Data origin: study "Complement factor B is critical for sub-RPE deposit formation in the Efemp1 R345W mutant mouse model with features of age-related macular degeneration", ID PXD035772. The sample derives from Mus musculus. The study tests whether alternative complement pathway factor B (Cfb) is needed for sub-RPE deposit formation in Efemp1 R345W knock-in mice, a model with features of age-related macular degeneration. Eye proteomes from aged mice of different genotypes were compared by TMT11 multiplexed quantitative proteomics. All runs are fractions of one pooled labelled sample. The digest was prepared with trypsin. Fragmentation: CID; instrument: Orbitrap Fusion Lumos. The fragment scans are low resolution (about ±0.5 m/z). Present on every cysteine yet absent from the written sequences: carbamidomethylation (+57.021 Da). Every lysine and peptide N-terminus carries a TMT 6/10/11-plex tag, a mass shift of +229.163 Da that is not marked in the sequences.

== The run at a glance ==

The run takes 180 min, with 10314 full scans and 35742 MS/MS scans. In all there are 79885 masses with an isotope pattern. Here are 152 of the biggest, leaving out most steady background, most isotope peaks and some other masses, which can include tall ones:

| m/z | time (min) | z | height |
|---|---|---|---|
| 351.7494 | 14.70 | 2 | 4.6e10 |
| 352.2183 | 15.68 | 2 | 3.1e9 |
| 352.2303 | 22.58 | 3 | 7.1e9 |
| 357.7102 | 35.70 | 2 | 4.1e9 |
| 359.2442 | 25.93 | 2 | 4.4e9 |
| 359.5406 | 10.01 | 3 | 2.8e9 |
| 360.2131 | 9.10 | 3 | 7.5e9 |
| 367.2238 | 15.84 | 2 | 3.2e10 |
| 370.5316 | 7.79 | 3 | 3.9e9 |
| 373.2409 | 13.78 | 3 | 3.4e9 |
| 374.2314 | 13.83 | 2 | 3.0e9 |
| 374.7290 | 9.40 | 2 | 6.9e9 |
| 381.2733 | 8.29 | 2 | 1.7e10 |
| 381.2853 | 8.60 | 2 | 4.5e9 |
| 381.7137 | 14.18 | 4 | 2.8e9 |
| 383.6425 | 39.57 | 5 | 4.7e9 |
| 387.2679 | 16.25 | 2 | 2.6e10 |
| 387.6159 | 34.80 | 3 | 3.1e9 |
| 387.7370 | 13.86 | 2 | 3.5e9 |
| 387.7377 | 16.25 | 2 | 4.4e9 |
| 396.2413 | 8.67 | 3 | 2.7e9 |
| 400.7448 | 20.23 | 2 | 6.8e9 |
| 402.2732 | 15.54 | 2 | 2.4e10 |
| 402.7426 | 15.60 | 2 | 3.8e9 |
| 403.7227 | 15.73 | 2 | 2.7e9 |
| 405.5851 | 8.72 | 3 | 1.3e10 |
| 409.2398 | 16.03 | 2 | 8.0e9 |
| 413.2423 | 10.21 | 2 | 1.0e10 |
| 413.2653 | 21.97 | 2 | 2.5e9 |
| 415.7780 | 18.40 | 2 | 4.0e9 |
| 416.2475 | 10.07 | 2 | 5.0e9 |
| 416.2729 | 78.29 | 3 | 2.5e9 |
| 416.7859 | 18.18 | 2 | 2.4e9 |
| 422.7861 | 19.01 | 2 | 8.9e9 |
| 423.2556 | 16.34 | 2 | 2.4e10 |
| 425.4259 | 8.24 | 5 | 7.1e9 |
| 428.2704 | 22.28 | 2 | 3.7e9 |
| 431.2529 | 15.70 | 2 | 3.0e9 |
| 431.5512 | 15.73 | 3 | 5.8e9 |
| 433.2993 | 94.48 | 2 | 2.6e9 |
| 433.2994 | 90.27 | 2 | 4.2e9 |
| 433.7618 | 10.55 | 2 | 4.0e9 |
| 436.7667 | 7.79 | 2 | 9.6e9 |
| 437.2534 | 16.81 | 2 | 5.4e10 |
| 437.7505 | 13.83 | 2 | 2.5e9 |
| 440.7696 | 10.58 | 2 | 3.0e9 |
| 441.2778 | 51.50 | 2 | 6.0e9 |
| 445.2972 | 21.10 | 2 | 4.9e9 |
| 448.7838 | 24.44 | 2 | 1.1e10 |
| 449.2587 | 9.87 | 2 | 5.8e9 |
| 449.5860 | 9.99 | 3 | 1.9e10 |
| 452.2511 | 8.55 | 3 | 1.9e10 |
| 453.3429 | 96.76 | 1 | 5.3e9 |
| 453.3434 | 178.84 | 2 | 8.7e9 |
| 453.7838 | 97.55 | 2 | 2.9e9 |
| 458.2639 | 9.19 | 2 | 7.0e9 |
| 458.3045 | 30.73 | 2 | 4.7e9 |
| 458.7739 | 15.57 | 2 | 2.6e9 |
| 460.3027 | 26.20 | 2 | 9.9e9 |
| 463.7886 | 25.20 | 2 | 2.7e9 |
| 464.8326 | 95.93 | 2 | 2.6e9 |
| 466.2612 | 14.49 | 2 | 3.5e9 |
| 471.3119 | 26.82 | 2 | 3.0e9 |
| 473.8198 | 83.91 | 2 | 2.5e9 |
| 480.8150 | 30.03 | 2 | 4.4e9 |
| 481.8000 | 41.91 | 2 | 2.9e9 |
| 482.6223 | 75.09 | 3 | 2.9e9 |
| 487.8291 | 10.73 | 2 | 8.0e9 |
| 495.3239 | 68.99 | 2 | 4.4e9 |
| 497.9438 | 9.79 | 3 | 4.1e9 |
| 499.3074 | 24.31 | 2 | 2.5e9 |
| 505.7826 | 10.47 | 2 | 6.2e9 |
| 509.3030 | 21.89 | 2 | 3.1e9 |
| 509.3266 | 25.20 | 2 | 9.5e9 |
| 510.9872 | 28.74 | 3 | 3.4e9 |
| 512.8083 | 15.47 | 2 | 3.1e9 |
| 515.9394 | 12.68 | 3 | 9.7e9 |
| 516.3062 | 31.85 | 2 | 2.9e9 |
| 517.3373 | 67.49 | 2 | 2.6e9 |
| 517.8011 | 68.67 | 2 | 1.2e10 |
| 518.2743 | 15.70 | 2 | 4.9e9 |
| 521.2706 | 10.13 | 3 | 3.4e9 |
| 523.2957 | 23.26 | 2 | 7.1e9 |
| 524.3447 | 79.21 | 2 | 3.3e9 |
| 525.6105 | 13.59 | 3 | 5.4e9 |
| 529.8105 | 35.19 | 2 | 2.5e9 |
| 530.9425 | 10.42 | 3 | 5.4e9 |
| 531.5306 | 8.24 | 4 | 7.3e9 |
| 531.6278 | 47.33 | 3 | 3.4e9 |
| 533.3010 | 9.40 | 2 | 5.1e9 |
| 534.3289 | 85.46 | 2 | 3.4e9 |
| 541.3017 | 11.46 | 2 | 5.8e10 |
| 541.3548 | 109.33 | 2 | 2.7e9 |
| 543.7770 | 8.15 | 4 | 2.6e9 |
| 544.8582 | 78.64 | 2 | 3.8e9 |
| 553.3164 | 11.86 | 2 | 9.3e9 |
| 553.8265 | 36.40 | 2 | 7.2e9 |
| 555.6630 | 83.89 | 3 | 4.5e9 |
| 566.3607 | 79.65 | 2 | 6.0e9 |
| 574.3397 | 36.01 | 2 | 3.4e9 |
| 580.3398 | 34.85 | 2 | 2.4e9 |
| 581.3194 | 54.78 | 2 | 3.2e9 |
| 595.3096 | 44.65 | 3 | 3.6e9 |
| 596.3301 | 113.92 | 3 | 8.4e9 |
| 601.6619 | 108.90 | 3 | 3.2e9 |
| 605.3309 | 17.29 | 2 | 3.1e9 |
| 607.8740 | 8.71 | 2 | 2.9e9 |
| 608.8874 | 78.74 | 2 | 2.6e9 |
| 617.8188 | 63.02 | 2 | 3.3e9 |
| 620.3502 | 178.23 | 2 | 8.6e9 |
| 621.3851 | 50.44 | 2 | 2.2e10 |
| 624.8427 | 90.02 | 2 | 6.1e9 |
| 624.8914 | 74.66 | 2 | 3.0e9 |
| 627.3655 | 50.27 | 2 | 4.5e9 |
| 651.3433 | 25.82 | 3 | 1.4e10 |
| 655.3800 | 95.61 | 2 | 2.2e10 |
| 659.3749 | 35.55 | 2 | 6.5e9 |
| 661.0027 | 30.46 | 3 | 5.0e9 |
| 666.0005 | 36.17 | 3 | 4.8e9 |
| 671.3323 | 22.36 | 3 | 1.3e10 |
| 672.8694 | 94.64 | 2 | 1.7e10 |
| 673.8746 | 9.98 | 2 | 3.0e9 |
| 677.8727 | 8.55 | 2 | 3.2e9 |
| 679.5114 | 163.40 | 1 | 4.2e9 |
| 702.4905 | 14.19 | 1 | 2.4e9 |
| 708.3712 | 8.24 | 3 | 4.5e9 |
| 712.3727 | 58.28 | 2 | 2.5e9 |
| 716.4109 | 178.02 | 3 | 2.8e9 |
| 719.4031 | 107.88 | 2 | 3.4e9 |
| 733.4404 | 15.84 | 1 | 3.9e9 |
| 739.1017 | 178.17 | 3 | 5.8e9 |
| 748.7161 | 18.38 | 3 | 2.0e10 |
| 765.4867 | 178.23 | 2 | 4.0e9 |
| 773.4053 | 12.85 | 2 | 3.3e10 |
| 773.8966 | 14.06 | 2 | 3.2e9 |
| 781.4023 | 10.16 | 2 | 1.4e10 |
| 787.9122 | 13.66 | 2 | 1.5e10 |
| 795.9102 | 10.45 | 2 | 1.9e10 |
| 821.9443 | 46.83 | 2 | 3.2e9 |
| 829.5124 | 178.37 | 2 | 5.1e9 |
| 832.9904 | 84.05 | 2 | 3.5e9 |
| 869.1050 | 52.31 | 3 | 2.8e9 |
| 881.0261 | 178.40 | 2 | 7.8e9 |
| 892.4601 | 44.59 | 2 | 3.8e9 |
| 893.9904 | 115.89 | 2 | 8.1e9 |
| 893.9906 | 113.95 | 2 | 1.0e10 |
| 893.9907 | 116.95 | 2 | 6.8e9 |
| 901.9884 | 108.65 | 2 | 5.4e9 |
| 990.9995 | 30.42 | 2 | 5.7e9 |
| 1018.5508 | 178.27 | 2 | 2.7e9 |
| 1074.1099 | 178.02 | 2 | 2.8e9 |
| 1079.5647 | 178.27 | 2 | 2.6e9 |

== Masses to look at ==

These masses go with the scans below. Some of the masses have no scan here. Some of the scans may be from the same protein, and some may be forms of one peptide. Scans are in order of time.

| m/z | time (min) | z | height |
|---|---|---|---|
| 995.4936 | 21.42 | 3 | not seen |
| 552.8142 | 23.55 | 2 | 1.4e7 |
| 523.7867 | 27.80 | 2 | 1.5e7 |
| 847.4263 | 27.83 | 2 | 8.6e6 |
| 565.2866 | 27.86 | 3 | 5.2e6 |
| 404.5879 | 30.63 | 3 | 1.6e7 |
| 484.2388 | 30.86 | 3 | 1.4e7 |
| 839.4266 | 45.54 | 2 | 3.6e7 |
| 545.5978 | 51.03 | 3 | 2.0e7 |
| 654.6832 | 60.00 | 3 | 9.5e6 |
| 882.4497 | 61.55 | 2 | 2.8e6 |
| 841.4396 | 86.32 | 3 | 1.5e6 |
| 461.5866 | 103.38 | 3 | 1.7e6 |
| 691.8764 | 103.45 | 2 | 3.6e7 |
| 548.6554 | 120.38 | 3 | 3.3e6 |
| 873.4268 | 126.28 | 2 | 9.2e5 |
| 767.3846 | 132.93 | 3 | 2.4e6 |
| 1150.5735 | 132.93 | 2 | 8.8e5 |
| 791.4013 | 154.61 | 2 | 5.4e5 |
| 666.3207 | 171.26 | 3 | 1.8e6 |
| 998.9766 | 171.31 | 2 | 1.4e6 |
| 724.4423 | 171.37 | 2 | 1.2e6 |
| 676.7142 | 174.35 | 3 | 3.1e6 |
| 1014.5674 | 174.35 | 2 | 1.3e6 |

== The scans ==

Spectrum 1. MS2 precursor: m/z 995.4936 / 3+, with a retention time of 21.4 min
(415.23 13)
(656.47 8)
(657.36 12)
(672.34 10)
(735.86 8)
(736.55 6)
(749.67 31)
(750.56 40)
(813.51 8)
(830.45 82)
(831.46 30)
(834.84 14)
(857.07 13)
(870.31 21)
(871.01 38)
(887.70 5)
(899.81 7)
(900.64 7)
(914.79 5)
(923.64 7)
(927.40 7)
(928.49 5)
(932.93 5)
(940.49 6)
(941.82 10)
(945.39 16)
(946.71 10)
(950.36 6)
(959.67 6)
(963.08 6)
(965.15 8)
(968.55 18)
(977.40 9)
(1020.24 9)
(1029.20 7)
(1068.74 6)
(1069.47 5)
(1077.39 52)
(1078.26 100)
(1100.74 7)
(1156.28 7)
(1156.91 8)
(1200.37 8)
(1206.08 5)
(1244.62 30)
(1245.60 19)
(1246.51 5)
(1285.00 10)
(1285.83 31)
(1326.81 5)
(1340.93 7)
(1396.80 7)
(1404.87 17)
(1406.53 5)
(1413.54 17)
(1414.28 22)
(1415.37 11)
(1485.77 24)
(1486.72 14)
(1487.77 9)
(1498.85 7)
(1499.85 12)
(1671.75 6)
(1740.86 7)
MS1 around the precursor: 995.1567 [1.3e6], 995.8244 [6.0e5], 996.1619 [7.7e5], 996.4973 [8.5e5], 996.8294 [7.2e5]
Proposed peptide: VACSGGAPGAGGAGGAGGAAAAGAGAAGAGASSPGAR with an M+2 precursor
Match probability: 45%
From: Frizzled-8 (Fzd8, Q61091), if the peptide is right
Identified fragments:
* 830.45 = y10
* 1100.74 = y14
* 1498.85 = y20
* 749.67 = y20 2+
* 1740.86 = y24
* 871.01 = y24 2+
* 941.82 = b23 2+
* 977.40 = b24 2+
* 1077.39 = b27 2+
* 1340.93 = b34 2+
* 1404.87 = b36 2+
* 932.93 = b23-H2O 2+
* 968.55 = b9-H2O or b24-H2O 2+
* 831.46 = y10 iso1

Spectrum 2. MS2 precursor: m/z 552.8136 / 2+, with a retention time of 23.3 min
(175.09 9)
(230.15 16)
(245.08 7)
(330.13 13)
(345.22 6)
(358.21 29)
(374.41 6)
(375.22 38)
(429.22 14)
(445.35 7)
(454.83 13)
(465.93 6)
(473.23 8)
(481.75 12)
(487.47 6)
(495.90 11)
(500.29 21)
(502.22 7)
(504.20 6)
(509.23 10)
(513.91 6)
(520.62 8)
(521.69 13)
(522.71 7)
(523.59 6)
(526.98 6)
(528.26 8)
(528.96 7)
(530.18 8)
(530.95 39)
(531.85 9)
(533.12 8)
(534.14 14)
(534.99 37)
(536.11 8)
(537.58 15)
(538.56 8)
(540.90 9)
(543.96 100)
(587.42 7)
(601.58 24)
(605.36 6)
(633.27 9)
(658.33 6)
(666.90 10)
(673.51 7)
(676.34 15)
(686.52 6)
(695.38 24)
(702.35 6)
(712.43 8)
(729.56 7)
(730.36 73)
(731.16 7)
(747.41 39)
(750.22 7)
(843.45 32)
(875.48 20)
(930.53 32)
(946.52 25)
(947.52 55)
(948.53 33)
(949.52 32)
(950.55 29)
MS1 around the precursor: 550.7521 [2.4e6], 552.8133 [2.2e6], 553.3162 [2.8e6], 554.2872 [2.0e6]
Proposed peptide: QAATELSR
Match probability: 99%
From: RNA polymerase II-associated protein 3 (Rpap3, Q9D706)
Identified fragments:
* 175.09 = y1
* 375.22 = y3
* 504.20 = y4
* 605.36 = y5
* 676.34 = y6
* 747.41 = y7
* 374.41 = y7 2+
* 358.21 = b1
* 429.22 = b2
* 500.29 = b3
* 730.36 = b5
* 843.45 = b6
* 930.53 = b7
* 245.08 = y2-NH3
* 587.42 = y5-H2O
* 658.33 = y6-H2O
* 712.43 = b5-H2O
* 330.13 = a1
* 702.35 = a5
* 543.96 = parent-H2O 2+
* 731.16 = b5 iso1

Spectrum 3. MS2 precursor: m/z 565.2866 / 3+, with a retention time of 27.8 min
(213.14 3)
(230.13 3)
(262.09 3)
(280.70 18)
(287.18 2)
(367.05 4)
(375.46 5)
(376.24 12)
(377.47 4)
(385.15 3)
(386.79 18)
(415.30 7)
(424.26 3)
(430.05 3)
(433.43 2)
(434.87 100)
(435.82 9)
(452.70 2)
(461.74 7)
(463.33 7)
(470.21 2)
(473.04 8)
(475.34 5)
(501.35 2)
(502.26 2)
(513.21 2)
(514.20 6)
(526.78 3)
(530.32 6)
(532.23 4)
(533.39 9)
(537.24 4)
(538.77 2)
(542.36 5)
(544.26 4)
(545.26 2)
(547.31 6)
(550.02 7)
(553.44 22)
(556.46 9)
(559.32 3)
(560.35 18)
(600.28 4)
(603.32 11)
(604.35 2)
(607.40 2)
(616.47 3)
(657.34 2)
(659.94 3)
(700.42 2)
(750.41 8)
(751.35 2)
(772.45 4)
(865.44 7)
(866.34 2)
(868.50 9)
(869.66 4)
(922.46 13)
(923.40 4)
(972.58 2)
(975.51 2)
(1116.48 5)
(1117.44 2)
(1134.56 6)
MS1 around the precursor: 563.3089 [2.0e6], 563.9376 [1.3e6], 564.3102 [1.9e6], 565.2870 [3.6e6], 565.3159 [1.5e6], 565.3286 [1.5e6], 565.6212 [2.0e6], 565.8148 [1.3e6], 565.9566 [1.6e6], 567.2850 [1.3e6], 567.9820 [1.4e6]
Proposed peptide: SSAQM[Oxidation]DGPDPSK
Match probability: 99%
From: Nicotinamide/nicotinic acid mononucleotide adenylyltransferase 3 (Nmnat3, Q99JR6)
Identified fragments:
* 463.33 = y2
* 560.35 = y3
* 280.70 = y3 2+
* 772.45 = y5
* 386.79 = y5 2+
* 415.30 = y6 2+
* 475.34 = b3
* 603.32 = b4
* 750.41 = b5
* 865.44 = b6
* 922.46 = b7
* 461.74 = b7 2+
* 1134.56 = b9
* 659.94 = b11 2+
* 542.36 = y3-H2O
* 1116.48 = b9-H2O
* 376.24 = y1 or a2
* 604.35 = b4 iso1
* 751.35 = b5 iso1
* 866.34 = b6 iso1
* 923.40 = b7 iso1

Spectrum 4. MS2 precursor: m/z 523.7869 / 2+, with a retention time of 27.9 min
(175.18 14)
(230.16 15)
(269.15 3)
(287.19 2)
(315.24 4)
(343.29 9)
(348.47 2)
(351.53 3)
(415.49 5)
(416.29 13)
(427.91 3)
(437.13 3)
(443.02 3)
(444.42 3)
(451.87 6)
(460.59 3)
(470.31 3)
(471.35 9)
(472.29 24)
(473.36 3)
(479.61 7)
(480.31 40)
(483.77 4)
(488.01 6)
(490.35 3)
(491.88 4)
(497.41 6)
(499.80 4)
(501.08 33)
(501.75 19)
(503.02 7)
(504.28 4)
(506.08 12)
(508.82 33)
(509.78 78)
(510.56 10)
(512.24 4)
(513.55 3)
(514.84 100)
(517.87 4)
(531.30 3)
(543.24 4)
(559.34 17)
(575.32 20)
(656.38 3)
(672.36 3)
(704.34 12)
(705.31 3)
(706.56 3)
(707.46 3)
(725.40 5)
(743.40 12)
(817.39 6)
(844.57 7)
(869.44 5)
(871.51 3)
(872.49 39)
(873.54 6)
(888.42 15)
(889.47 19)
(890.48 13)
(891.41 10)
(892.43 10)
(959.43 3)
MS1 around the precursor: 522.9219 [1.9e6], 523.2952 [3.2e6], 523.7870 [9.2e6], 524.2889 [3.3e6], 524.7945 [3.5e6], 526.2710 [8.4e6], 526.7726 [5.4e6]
Proposed peptide: LESPSER
Match probability: 95%
From: Cytochrome b-245 chaperone 1 (Cybc1, Q3TYS2)
Identified fragments:
* 175.18 = y1
* 575.32 = y5
* 704.34 = y6
* 343.29 = b1
* 472.29 = b2
* 559.34 = b3
* 656.38 = b4
* 743.40 = b5
* 872.49 = b6
* 287.19 = y2-NH3
* 470.31 = y4-H2O
* 725.40 = b5-H2O
* 315.24 = a1
* 444.42 = a2
* 531.30 = a3
* 514.84 = parent-H2O 2+
* 473.36 = b2 iso1
* 705.31 = y6 iso1
* 873.54 = b6 iso1

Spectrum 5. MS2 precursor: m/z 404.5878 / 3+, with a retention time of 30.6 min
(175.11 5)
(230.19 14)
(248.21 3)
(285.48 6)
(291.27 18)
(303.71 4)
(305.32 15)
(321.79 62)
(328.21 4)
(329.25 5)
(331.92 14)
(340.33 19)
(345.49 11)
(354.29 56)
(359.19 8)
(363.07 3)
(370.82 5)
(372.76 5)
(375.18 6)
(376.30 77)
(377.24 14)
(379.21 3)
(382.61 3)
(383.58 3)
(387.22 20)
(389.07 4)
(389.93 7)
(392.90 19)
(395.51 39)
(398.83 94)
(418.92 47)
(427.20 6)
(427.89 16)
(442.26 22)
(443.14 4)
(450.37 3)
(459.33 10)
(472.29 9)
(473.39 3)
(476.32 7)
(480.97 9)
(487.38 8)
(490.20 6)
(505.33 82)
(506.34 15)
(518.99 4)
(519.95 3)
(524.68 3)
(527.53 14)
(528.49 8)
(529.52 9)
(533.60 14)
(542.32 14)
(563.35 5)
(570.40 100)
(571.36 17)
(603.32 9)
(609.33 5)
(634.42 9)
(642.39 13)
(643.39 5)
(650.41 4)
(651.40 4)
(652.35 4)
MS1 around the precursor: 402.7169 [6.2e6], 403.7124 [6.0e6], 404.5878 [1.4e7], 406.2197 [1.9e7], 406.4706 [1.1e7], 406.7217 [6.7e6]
Proposed peptide: LVAGHEK
Match probability: 35%
From: Frizzled-8 (Fzd8, Q61091), if the peptide is right
Identified fragments:
* 376.30 = y1
* 505.33 = y2
* 642.39 = y3
* 321.79 = y3 2+
* 442.26 = b2
* 570.40 = b4
* 354.29 = b5 2+
* 418.92 = b6 2+
* 398.83 = parent-H2O 3+
* 377.24 = y1 iso1
* 443.14 = b2 iso1
* 506.34 = y2 iso1
* 571.36 = b4 iso1
* 643.39 = y3 iso1

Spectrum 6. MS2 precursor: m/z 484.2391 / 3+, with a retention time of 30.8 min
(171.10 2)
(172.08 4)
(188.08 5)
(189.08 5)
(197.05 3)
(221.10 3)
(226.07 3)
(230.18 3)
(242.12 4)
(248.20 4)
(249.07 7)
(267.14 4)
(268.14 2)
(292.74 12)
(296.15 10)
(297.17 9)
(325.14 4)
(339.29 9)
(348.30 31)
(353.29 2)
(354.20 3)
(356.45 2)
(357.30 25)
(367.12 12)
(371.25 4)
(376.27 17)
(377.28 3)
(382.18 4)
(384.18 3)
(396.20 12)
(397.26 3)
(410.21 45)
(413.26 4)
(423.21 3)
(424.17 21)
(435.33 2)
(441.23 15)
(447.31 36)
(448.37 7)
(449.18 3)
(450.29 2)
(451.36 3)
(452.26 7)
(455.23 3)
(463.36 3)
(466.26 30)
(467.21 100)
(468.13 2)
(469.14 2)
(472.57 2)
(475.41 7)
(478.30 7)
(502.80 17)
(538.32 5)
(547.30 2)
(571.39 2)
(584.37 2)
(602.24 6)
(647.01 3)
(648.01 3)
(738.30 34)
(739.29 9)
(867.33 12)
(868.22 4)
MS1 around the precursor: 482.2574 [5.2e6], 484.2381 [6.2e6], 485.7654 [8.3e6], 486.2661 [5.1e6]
Proposed peptide: none found

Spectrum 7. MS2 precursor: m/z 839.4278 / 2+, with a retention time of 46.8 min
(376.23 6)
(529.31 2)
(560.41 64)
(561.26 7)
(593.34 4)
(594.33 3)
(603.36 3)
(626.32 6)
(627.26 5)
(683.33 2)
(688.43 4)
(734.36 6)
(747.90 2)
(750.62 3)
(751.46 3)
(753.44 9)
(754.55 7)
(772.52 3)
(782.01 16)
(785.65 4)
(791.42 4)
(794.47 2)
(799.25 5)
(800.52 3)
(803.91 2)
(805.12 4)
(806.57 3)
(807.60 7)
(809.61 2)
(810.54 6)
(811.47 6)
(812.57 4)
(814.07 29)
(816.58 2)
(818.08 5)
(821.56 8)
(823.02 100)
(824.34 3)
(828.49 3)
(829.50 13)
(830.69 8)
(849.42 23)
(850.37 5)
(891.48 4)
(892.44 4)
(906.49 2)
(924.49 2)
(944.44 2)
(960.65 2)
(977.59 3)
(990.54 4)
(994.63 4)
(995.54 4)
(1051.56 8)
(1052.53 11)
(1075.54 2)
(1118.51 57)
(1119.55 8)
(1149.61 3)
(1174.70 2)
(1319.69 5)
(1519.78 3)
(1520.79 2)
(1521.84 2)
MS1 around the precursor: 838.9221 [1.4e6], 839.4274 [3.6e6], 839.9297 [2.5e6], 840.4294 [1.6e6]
Relative to scan 3, the neutral mass is about 16.00 Da lighter. The peaks in common include scan 3's b4, y3 and y5. Moved by the same mass: scan 3's b5 to 734.36, b6 to 849.42, b7 to 906.49, b9 to 1118.51.
Proposed peptide: SSAQMDGPDPSK
Match probability: 99%
From: Nicotinamide/nicotinic acid mononucleotide adenylyltransferase 3 (Nmnat3, Q99JR6)
Identified fragments:
* 560.41 = y3
* 772.52 = y5
* 829.50 = y6
* 944.44 = y7
* 1075.54 = y8
* 603.36 = b4
* 734.36 = b5
* 849.42 = b6
* 906.49 = b7
* 1118.51 = b9
* 561.26 = y3 iso1
* 830.69 = y6 iso1
* 850.37 = b6 iso1
* 1119.55 = b9 iso1

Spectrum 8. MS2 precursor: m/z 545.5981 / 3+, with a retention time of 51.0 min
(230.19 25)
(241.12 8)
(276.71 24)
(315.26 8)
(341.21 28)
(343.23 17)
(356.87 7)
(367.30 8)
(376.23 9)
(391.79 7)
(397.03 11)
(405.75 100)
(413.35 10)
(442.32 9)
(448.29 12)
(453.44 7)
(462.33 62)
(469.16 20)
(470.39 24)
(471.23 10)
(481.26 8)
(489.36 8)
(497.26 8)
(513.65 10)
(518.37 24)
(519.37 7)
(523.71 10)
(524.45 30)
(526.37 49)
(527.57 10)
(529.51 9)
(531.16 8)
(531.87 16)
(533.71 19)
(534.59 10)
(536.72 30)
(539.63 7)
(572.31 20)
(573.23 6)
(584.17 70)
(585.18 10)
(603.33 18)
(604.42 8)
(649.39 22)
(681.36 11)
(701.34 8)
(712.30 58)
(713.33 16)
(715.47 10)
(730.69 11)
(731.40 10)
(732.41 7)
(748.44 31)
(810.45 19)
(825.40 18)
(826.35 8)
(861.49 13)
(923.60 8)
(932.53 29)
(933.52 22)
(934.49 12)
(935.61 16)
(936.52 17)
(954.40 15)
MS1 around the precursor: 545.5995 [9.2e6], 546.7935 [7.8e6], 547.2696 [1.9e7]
Proposed peptide: HNAEELQDFM[Oxidation]R
Match probability: 99%
From: RNA polymerase II-associated protein 3 (Rpap3, Q9D706)
Identified fragments:
* 469.16 = y3
* 584.17 = y4
* 712.30 = y5
* 356.87 = y5 2+
* 825.40 = y6
* 413.35 = y6 2+
* 954.40 = y7
* 367.30 = b1
* 481.26 = b2
* 241.12 = b2 2+
* 276.71 = b3 2+
* 681.36 = b4
* 341.21 = b4 2+
* 810.45 = b5
* 405.75 = b5 2+
* 923.60 = b6
* 462.33 = b6 2+
* 526.37 = b7 2+
* 730.69 = b10 2+
* 524.45 = a3
* 539.63 = parent-H2O 3+
* 585.18 = y4 iso1
* 713.33 = y5 iso1
* 826.35 = y6 iso1

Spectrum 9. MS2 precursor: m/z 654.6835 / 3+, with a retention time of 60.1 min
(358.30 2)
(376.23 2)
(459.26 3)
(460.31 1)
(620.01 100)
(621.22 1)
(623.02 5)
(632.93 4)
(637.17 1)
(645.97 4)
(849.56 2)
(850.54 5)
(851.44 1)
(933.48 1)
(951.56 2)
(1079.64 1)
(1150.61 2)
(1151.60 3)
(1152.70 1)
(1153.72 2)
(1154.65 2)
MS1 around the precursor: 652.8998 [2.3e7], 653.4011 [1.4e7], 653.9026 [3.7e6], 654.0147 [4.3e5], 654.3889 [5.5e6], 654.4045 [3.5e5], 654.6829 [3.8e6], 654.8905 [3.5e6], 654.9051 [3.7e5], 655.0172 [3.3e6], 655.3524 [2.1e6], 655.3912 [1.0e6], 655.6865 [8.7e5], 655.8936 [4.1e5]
Proposed peptide: unidentified

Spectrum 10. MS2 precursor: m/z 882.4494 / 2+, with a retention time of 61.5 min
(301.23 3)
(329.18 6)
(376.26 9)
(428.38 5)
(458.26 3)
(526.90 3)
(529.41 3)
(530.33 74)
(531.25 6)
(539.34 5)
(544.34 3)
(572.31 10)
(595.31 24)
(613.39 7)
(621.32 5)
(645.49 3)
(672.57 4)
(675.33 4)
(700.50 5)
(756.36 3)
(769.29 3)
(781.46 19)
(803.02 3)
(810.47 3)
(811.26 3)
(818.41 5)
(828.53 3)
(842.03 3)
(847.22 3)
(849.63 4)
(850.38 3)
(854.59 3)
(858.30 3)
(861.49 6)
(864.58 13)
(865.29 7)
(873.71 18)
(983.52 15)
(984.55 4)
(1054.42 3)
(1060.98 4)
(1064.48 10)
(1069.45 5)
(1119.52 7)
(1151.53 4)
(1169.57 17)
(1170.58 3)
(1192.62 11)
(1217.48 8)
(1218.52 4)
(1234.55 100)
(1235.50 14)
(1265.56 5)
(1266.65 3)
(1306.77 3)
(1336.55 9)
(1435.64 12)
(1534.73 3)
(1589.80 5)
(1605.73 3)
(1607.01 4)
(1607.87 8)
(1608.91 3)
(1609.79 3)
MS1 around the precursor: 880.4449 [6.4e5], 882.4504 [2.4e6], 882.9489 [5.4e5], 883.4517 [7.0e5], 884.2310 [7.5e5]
Proposed peptide: NNNPSFSEDPGK
Match probability: 99%
From: Gag-Pol polyprotein (gag-pro-pol, G4V4Z1)
Identified fragments:
* 376.26 = y1
* 530.33 = y3
* 645.49 = y4
* 861.49 = y6
* 1192.62 = y9
* 1306.77 = y10
* 458.26 = b2
* 572.31 = b3
* 1119.52 = b8
* 1234.55 = b9
* 1217.48 = b9-NH3
* 544.34 = a3
* 873.71 = parent-H2O 2+
* 531.25 = y3 iso1
* 1218.52 = b9-NH3 iso1
* 1235.50 = b9 iso1

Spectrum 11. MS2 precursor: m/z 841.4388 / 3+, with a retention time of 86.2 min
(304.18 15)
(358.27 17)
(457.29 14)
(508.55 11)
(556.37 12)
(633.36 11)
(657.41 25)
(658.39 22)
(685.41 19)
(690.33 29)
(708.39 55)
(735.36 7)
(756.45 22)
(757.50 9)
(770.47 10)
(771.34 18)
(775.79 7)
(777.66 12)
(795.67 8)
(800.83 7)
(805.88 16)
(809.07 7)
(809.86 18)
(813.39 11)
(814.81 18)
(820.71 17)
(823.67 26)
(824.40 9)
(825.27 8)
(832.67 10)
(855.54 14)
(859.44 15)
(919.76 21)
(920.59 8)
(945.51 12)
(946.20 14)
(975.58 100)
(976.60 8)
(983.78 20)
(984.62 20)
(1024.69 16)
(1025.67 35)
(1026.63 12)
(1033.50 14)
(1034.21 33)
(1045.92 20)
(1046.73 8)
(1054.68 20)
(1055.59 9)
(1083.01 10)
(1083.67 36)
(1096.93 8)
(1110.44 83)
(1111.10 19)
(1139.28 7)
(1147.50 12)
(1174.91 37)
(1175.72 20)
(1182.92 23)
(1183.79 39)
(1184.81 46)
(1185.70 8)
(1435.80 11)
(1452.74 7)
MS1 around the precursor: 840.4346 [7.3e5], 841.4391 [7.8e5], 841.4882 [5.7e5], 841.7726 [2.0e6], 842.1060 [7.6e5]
Proposed peptide: QVVEAVQAPVQERPEAEEER
Match probability: 99%
From: Ladinin-1 (Lad1, P57016)
Identified fragments:
* 304.18 = y2
* 633.36 = y5
* 859.44 = y7
* 770.47 = y13 2+
* 919.76 = y16 2+
* 1033.50 = y18 2+
* 1083.01 = y19 2+
* 358.27 = b1
* 457.29 = b2
* 556.37 = b3
* 685.41 = b4
* 756.45 = b5
* 855.54 = b6
* 1054.68 = b8
* 690.33 = b11 2+
* 832.67 = b13 2+
* 945.51 = b15 2+
* 1045.92 = b17 2+
* 1110.44 = b18 2+
* 1174.91 = b19 2+
* 1024.69 = y18-H2O 2+
* 823.67 = b13-H2O 2+
* 657.41 = a4
* 983.78 = b7 or y17 2+
* 757.50 = b5 iso1
* 1055.59 = b8 iso1

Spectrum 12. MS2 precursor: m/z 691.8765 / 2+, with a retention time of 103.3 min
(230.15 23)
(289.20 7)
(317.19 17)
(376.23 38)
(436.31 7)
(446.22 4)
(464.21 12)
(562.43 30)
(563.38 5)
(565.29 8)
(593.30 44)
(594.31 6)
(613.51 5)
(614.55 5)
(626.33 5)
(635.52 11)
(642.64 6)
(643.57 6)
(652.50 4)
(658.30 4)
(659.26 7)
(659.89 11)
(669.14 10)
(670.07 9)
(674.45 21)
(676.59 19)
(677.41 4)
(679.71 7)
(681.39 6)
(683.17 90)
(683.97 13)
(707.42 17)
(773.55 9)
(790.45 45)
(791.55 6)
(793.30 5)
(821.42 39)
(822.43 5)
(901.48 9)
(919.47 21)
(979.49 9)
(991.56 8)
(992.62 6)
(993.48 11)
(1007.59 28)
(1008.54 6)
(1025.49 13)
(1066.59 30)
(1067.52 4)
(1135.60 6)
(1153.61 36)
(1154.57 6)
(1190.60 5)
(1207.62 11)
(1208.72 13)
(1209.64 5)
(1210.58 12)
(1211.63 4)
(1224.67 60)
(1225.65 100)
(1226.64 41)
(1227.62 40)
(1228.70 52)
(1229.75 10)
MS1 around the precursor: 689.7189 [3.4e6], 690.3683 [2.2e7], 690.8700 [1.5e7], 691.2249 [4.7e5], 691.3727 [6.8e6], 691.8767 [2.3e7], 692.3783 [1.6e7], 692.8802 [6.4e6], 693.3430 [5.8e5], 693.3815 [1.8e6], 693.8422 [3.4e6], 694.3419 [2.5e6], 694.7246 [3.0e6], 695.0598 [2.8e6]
Proposed peptide: SFENNWK
Match probability: 99%
From: ATP-dependent 6-phosphofructokinase, liver type (Pfkl, P12382)
Identified fragments:
* 376.23 = y1
* 562.43 = y2
* 676.59 = y3
* 790.45 = y4
* 919.47 = y5
* 1066.59 = y6
* 317.19 = b1
* 464.21 = b2
* 593.30 = b3
* 707.42 = b4
* 821.42 = b5
* 1007.59 = b6
* 658.30 = y3-H2O
* 901.48 = y5-H2O
* 446.22 = b2-H2O
* 289.20 = a1
* 436.31 = a2
* 565.29 = a3
* 979.49 = a6
* 683.17 = parent-H2O 2+
* 563.38 = y2 iso1
* 594.31 = b3 iso1
* 677.41 = y3 iso1
* 791.55 = y4 iso1
* 822.43 = b5 iso1
* 1008.54 = b6 iso1
* 1067.52 = y6 iso1

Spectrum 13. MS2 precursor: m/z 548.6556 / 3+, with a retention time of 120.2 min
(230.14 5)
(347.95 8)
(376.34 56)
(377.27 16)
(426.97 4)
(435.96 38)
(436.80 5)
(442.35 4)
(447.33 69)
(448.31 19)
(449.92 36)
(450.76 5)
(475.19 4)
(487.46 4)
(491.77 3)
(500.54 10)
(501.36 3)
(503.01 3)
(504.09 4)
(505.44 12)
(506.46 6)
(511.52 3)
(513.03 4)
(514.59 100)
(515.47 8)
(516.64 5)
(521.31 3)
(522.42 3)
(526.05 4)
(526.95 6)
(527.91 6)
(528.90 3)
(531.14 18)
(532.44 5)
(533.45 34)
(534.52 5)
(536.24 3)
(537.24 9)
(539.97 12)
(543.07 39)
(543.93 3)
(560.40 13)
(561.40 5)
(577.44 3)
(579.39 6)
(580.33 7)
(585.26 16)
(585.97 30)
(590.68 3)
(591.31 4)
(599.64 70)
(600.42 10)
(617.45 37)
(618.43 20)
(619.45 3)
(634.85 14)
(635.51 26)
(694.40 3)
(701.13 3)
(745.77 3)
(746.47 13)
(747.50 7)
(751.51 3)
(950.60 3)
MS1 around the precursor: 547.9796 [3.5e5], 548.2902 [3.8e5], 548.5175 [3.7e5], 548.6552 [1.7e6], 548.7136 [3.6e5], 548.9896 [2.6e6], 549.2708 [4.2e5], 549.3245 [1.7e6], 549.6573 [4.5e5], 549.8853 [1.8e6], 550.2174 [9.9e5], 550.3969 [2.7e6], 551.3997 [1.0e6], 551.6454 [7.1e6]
Proposed peptide: IVHDGFEGLAK
Match probability: 99%
From: ATP-dependent 6-phosphofructokinase, liver type (Pfkl, P12382)
Identified fragments:
* 447.33 = y2
* 560.40 = y3
* 617.45 = y4
* 746.47 = y5
* 950.60 = y7
* 533.45 = y8 2+
* 442.35 = b2
* 579.39 = b3
* 694.40 = b4
* 347.95 = b4 2+
* 751.51 = b5
* 449.92 = b6 2+
* 514.59 = b7 2+
* 599.64 = b9 2+
* 634.85 = b10 2+
* 505.44 = b7-H2O 2+
* 376.34 = y1 or b5 2+
* 448.31 = y2 iso1
* 618.43 = y4 iso1
* 747.50 = y5 iso1

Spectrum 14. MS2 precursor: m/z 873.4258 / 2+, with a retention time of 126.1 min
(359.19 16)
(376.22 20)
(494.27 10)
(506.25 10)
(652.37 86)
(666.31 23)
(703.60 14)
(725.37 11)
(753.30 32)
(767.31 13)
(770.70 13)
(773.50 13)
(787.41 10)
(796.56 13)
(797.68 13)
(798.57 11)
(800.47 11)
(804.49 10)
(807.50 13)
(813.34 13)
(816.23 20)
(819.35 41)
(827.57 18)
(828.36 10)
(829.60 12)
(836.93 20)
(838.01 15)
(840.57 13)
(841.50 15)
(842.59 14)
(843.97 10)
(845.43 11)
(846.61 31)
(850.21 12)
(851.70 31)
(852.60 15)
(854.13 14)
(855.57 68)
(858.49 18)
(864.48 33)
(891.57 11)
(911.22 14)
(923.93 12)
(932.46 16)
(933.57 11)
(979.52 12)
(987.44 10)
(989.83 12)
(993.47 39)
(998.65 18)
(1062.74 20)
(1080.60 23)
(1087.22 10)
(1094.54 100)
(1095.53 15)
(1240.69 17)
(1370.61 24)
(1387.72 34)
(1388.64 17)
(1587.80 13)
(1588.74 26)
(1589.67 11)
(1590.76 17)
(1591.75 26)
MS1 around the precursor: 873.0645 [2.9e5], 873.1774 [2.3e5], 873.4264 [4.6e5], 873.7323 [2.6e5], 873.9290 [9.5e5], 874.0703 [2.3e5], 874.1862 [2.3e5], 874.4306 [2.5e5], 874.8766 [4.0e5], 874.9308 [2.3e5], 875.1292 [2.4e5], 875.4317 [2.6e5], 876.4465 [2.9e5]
Proposed peptide: EFCSPEDFEK
Match probability: 99%
From: Chromobox protein homolog 6 (Cbx6, Q9DBY5)
Identified fragments:
* 376.22 = y1
* 652.37 = y3
* 767.31 = y4
* 993.47 = y6
* 1080.60 = y7
* 1240.69 = y8
* 1387.72 = y9
* 359.19 = b1
* 506.25 = b2
* 666.31 = b3
* 753.30 = b4
* 979.52 = b6
* 1094.54 = b7
* 1370.61 = b9
* 725.37 = a4
* 864.48 = parent-H2O 2+
* 1095.53 = b7 iso1
* 1388.64 = y9 iso1

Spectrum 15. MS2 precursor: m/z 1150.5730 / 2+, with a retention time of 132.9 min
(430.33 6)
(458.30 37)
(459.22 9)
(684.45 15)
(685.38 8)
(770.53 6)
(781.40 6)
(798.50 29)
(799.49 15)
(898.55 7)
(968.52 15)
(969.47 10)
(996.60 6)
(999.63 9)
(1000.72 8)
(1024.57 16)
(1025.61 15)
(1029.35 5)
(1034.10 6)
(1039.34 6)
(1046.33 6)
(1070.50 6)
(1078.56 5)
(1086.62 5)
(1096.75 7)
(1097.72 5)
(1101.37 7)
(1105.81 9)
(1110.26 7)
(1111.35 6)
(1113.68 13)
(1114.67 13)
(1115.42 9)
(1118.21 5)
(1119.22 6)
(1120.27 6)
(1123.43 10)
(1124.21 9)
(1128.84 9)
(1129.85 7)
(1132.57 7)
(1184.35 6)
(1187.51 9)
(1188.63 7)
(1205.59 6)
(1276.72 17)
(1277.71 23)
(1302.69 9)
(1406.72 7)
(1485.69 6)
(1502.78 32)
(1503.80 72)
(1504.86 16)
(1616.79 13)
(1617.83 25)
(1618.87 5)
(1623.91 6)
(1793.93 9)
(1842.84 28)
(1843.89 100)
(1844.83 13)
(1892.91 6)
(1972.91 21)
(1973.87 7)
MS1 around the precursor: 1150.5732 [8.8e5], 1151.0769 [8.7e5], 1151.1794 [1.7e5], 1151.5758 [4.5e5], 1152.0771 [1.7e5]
Proposed peptide: VEPENPEYNTGYAVVAYR
Match probability: 90%
From: Antiviral innate immune response effector IFIT1 (Ifit1, Q64282)
Identified fragments:
* 898.55 = y8
* 999.63 = y9
* 1113.68 = y10
* 1276.72 = y11
* 1502.78 = y13
* 1616.79 = y14
* 1842.84 = y16
* 458.30 = b2
* 684.45 = b4
* 798.50 = b5
* 1024.57 = b7
* 1187.51 = b8
* 1485.69 = y13-NH3
* 781.40 = b5-NH3
* 430.33 = a2
* 770.53 = a5
* 996.60 = a7
* 459.22 = b2 iso1
* 685.38 = b4 iso1
* 799.49 = b5 iso1
* 1188.63 = b8 iso1

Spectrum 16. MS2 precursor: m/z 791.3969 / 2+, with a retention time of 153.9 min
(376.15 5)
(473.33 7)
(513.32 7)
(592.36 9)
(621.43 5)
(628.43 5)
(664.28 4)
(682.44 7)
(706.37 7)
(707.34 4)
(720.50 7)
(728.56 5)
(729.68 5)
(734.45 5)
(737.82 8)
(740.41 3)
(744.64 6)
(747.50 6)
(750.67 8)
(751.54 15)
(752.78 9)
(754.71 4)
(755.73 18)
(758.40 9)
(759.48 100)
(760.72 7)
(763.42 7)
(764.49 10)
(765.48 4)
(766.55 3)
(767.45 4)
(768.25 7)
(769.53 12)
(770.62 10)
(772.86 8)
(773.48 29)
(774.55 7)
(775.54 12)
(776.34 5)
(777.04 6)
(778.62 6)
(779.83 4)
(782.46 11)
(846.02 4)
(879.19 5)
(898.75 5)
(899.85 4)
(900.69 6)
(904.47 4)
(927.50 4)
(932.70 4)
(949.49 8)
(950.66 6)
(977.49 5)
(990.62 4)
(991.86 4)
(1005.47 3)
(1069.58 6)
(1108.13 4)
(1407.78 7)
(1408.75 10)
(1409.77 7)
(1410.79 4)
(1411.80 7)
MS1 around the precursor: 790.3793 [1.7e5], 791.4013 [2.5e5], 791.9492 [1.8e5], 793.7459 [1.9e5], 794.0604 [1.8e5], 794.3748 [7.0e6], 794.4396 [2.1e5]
Proposed peptide: unassigned

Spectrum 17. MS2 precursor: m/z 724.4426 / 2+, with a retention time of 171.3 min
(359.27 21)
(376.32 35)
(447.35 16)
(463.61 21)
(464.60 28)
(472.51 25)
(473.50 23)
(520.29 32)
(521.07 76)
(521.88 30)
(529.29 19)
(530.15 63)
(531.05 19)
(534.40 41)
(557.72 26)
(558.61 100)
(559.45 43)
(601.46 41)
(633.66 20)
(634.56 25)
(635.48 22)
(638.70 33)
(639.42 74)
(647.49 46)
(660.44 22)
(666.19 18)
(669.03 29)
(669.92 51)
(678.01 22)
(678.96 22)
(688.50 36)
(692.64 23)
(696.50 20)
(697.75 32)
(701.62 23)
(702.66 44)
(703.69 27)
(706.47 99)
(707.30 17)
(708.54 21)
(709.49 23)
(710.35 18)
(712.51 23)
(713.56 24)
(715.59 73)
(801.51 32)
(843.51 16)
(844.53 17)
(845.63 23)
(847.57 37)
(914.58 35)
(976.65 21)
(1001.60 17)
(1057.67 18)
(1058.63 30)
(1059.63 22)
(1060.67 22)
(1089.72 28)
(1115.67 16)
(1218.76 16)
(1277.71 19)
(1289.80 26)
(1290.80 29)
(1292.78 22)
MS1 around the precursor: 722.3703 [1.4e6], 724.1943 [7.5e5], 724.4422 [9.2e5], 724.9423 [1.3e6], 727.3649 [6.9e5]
Proposed peptide: ELESLLSAK
Match probability: 99%
From: Guanylate-binding protein 5 (Gbp5, Q8CFB4)
Identified fragments:
* 376.32 = y1
* 447.35 = y2
* 534.40 = y3
* 647.49 = y4
* 847.57 = y6
* 976.65 = y7
* 1089.72 = y8
* 359.27 = b1
* 601.46 = b3
* 688.50 = b4
* 801.51 = b5
* 914.58 = b6
* 1001.60 = b7
* 660.44 = a4
* 715.59 = parent-H2O 2+

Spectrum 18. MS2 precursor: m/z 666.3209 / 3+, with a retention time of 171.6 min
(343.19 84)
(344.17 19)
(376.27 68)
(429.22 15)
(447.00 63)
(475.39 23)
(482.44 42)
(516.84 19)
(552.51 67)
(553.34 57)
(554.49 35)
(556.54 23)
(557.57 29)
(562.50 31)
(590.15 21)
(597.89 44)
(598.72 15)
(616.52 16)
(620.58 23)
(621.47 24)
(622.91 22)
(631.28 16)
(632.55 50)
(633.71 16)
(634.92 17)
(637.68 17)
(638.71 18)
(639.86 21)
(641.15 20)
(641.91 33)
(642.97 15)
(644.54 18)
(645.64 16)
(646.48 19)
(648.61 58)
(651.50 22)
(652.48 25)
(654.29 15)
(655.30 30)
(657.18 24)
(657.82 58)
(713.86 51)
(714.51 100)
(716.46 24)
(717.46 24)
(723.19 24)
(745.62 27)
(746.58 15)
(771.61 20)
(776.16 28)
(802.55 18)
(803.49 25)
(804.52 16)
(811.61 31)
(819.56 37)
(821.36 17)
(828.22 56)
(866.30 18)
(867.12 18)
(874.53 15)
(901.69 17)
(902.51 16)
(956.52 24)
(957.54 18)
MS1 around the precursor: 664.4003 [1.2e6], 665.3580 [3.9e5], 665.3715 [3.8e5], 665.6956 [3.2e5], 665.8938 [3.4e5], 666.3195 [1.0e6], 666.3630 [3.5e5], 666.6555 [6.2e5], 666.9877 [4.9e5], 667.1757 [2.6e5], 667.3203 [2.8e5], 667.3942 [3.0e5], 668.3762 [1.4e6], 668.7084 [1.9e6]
Proposed peptide: NM[Oxidation]CGLAACASYPIPQV
Match probability: 90%
From: Pro-cathepsin H (Ctsh, P49935)
Identified fragments:
* 343.19 = y3
* 716.46 = y6
* 803.49 = y7
* 874.53 = y8
* 821.36 = b5
* 562.50 = b8 2+
* 597.89 = b9 2+
* 771.61 = b12 2+
* 828.22 = b13 2+
* 632.55 = b10-H2O 2+
* 713.86 = b11-H2O 2+
* 804.52 = y7 iso1

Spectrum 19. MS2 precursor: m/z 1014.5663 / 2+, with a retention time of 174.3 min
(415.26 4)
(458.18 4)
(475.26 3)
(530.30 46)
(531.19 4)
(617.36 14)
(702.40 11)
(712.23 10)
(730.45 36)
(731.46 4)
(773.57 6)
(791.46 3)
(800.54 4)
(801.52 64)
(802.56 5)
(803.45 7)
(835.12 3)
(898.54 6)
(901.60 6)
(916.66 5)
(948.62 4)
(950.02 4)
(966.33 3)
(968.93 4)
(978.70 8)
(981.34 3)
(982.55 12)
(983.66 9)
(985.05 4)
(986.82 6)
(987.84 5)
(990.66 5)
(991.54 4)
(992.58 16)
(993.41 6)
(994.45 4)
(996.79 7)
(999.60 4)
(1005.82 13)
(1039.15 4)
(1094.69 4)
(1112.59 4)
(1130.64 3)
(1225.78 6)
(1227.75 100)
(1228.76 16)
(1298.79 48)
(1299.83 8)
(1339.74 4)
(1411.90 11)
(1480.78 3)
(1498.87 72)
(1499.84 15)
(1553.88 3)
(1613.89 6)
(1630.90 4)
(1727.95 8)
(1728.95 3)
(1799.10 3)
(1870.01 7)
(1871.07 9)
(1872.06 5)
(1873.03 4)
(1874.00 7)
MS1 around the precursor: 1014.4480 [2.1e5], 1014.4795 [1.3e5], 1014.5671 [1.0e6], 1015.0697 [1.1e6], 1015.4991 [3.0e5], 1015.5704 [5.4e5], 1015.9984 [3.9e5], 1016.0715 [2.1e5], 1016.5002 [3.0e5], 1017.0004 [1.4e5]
Proposed peptide: ANDSLAPITLNTITAAGR
Match probability: 99%
From: Electron transfer flavoprotein subunit alpha, mitochondrial (Etfa, Q99LC5)
Identified fragments:
* 475.26 = y5
* 803.45 = y8
* 916.66 = y9
* 1130.64 = y11
* 1227.75 = y12
* 1298.79 = y13
* 1411.90 = y14
* 1498.87 = y15
* 1613.89 = y16
* 1727.95 = y17
* 415.26 = b2
* 530.30 = b3
* 617.36 = b4
* 730.45 = b5
* 801.52 = b6
* 1225.78 = b10
* 1339.74 = b11
* 1553.88 = b13
* 999.60 = y10-H2O
* 1094.69 = b9-H2O
* 702.40 = a5
* 773.57 = a6
* 1005.82 = parent-H2O 2+
* 531.19 = b3 iso1
* 731.46 = b5 iso1
* 802.56 = b6 iso1
* 1228.76 = y12 iso1
* 1299.83 = y13 iso1
* 1499.84 = y15 iso1
* 1728.95 = y17 iso1

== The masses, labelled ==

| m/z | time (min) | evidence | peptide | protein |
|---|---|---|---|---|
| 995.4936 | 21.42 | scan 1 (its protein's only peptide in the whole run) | VACSGGAPGAGGAGGAGGAAAAGAGAAGAGASSPGAR with an M+2 precursor (only a guess) | Fzd8, if the peptide is right (rests on one peptide) |
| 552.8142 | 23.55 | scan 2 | QAATELSR | Rpap3 |
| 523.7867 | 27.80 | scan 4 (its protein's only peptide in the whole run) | LESPSER | Cybc1 (rests on one peptide) |
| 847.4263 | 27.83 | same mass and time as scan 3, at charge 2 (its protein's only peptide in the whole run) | SSAQM[Oxidation]DGPDPSK | Nmnat3 (rests on one peptide) |
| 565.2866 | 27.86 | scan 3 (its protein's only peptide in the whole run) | SSAQM[Oxidation]DGPDPSK | Nmnat3 (rests on one peptide) |
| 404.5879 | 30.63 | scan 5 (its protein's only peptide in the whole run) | LVAGHEK (only a guess) | Fzd8, if the peptide is right (rests on one peptide) |
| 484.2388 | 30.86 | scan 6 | no label | - |
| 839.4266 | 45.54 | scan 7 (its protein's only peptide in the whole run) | SSAQMDGPDPSK | Nmnat3 (rests on one peptide) |
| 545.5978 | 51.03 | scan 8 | HNAEELQDFM[Oxidation]R | Rpap3 |
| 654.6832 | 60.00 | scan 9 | no label | - |
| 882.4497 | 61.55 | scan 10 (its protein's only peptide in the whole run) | NNNPSFSEDPGK | gag-pro-pol (rests on one peptide) |
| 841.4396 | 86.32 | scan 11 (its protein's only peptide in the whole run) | QVVEAVQAPVQERPEAEEER | Lad1 (rests on one peptide) |
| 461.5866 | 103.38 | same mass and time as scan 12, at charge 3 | SFENNWK | Pfkl |
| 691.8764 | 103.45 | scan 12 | SFENNWK | Pfkl |
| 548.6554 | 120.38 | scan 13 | IVHDGFEGLAK | Pfkl |
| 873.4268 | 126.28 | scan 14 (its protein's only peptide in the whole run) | EFCSPEDFEK | Cbx6 (rests on one peptide) |
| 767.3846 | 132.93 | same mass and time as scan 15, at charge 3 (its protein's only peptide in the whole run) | VEPENPEYNTGYAVVAYR | Ifit1 (rests on one peptide) |
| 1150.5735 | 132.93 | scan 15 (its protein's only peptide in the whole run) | VEPENPEYNTGYAVVAYR | Ifit1 (rests on one peptide) |
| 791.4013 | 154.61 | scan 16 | no label | - |
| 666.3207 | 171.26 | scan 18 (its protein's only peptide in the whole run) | NM[Oxidation]CGLAACASYPIPQV | Ctsh (rests on one peptide) |
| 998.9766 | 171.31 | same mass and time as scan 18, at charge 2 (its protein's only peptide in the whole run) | NM[Oxidation]CGLAACASYPIPQV | Ctsh (rests on one peptide) |
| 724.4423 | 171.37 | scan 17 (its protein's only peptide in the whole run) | ELESLLSAK | Gbp5 (rests on one peptide) |
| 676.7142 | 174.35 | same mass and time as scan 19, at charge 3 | ANDSLAPITLNTITAAGR | Etfa |
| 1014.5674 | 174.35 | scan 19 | ANDSLAPITLNTITAAGR | Etfa |

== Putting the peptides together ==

- Scans 2 and 8: 2 peptides of RNA polymerase II-associated protein 3 (Rpap3, Q9D706). These scans cover residues 16-26 and 387-394 of its 660 residues.
- Scans 12 and 13: 2 peptides of ATP-dependent 6-phosphofructokinase, liver type (Pfkl, P12382). These scans cover residues 377-383 and 434-444 of its 780 residues.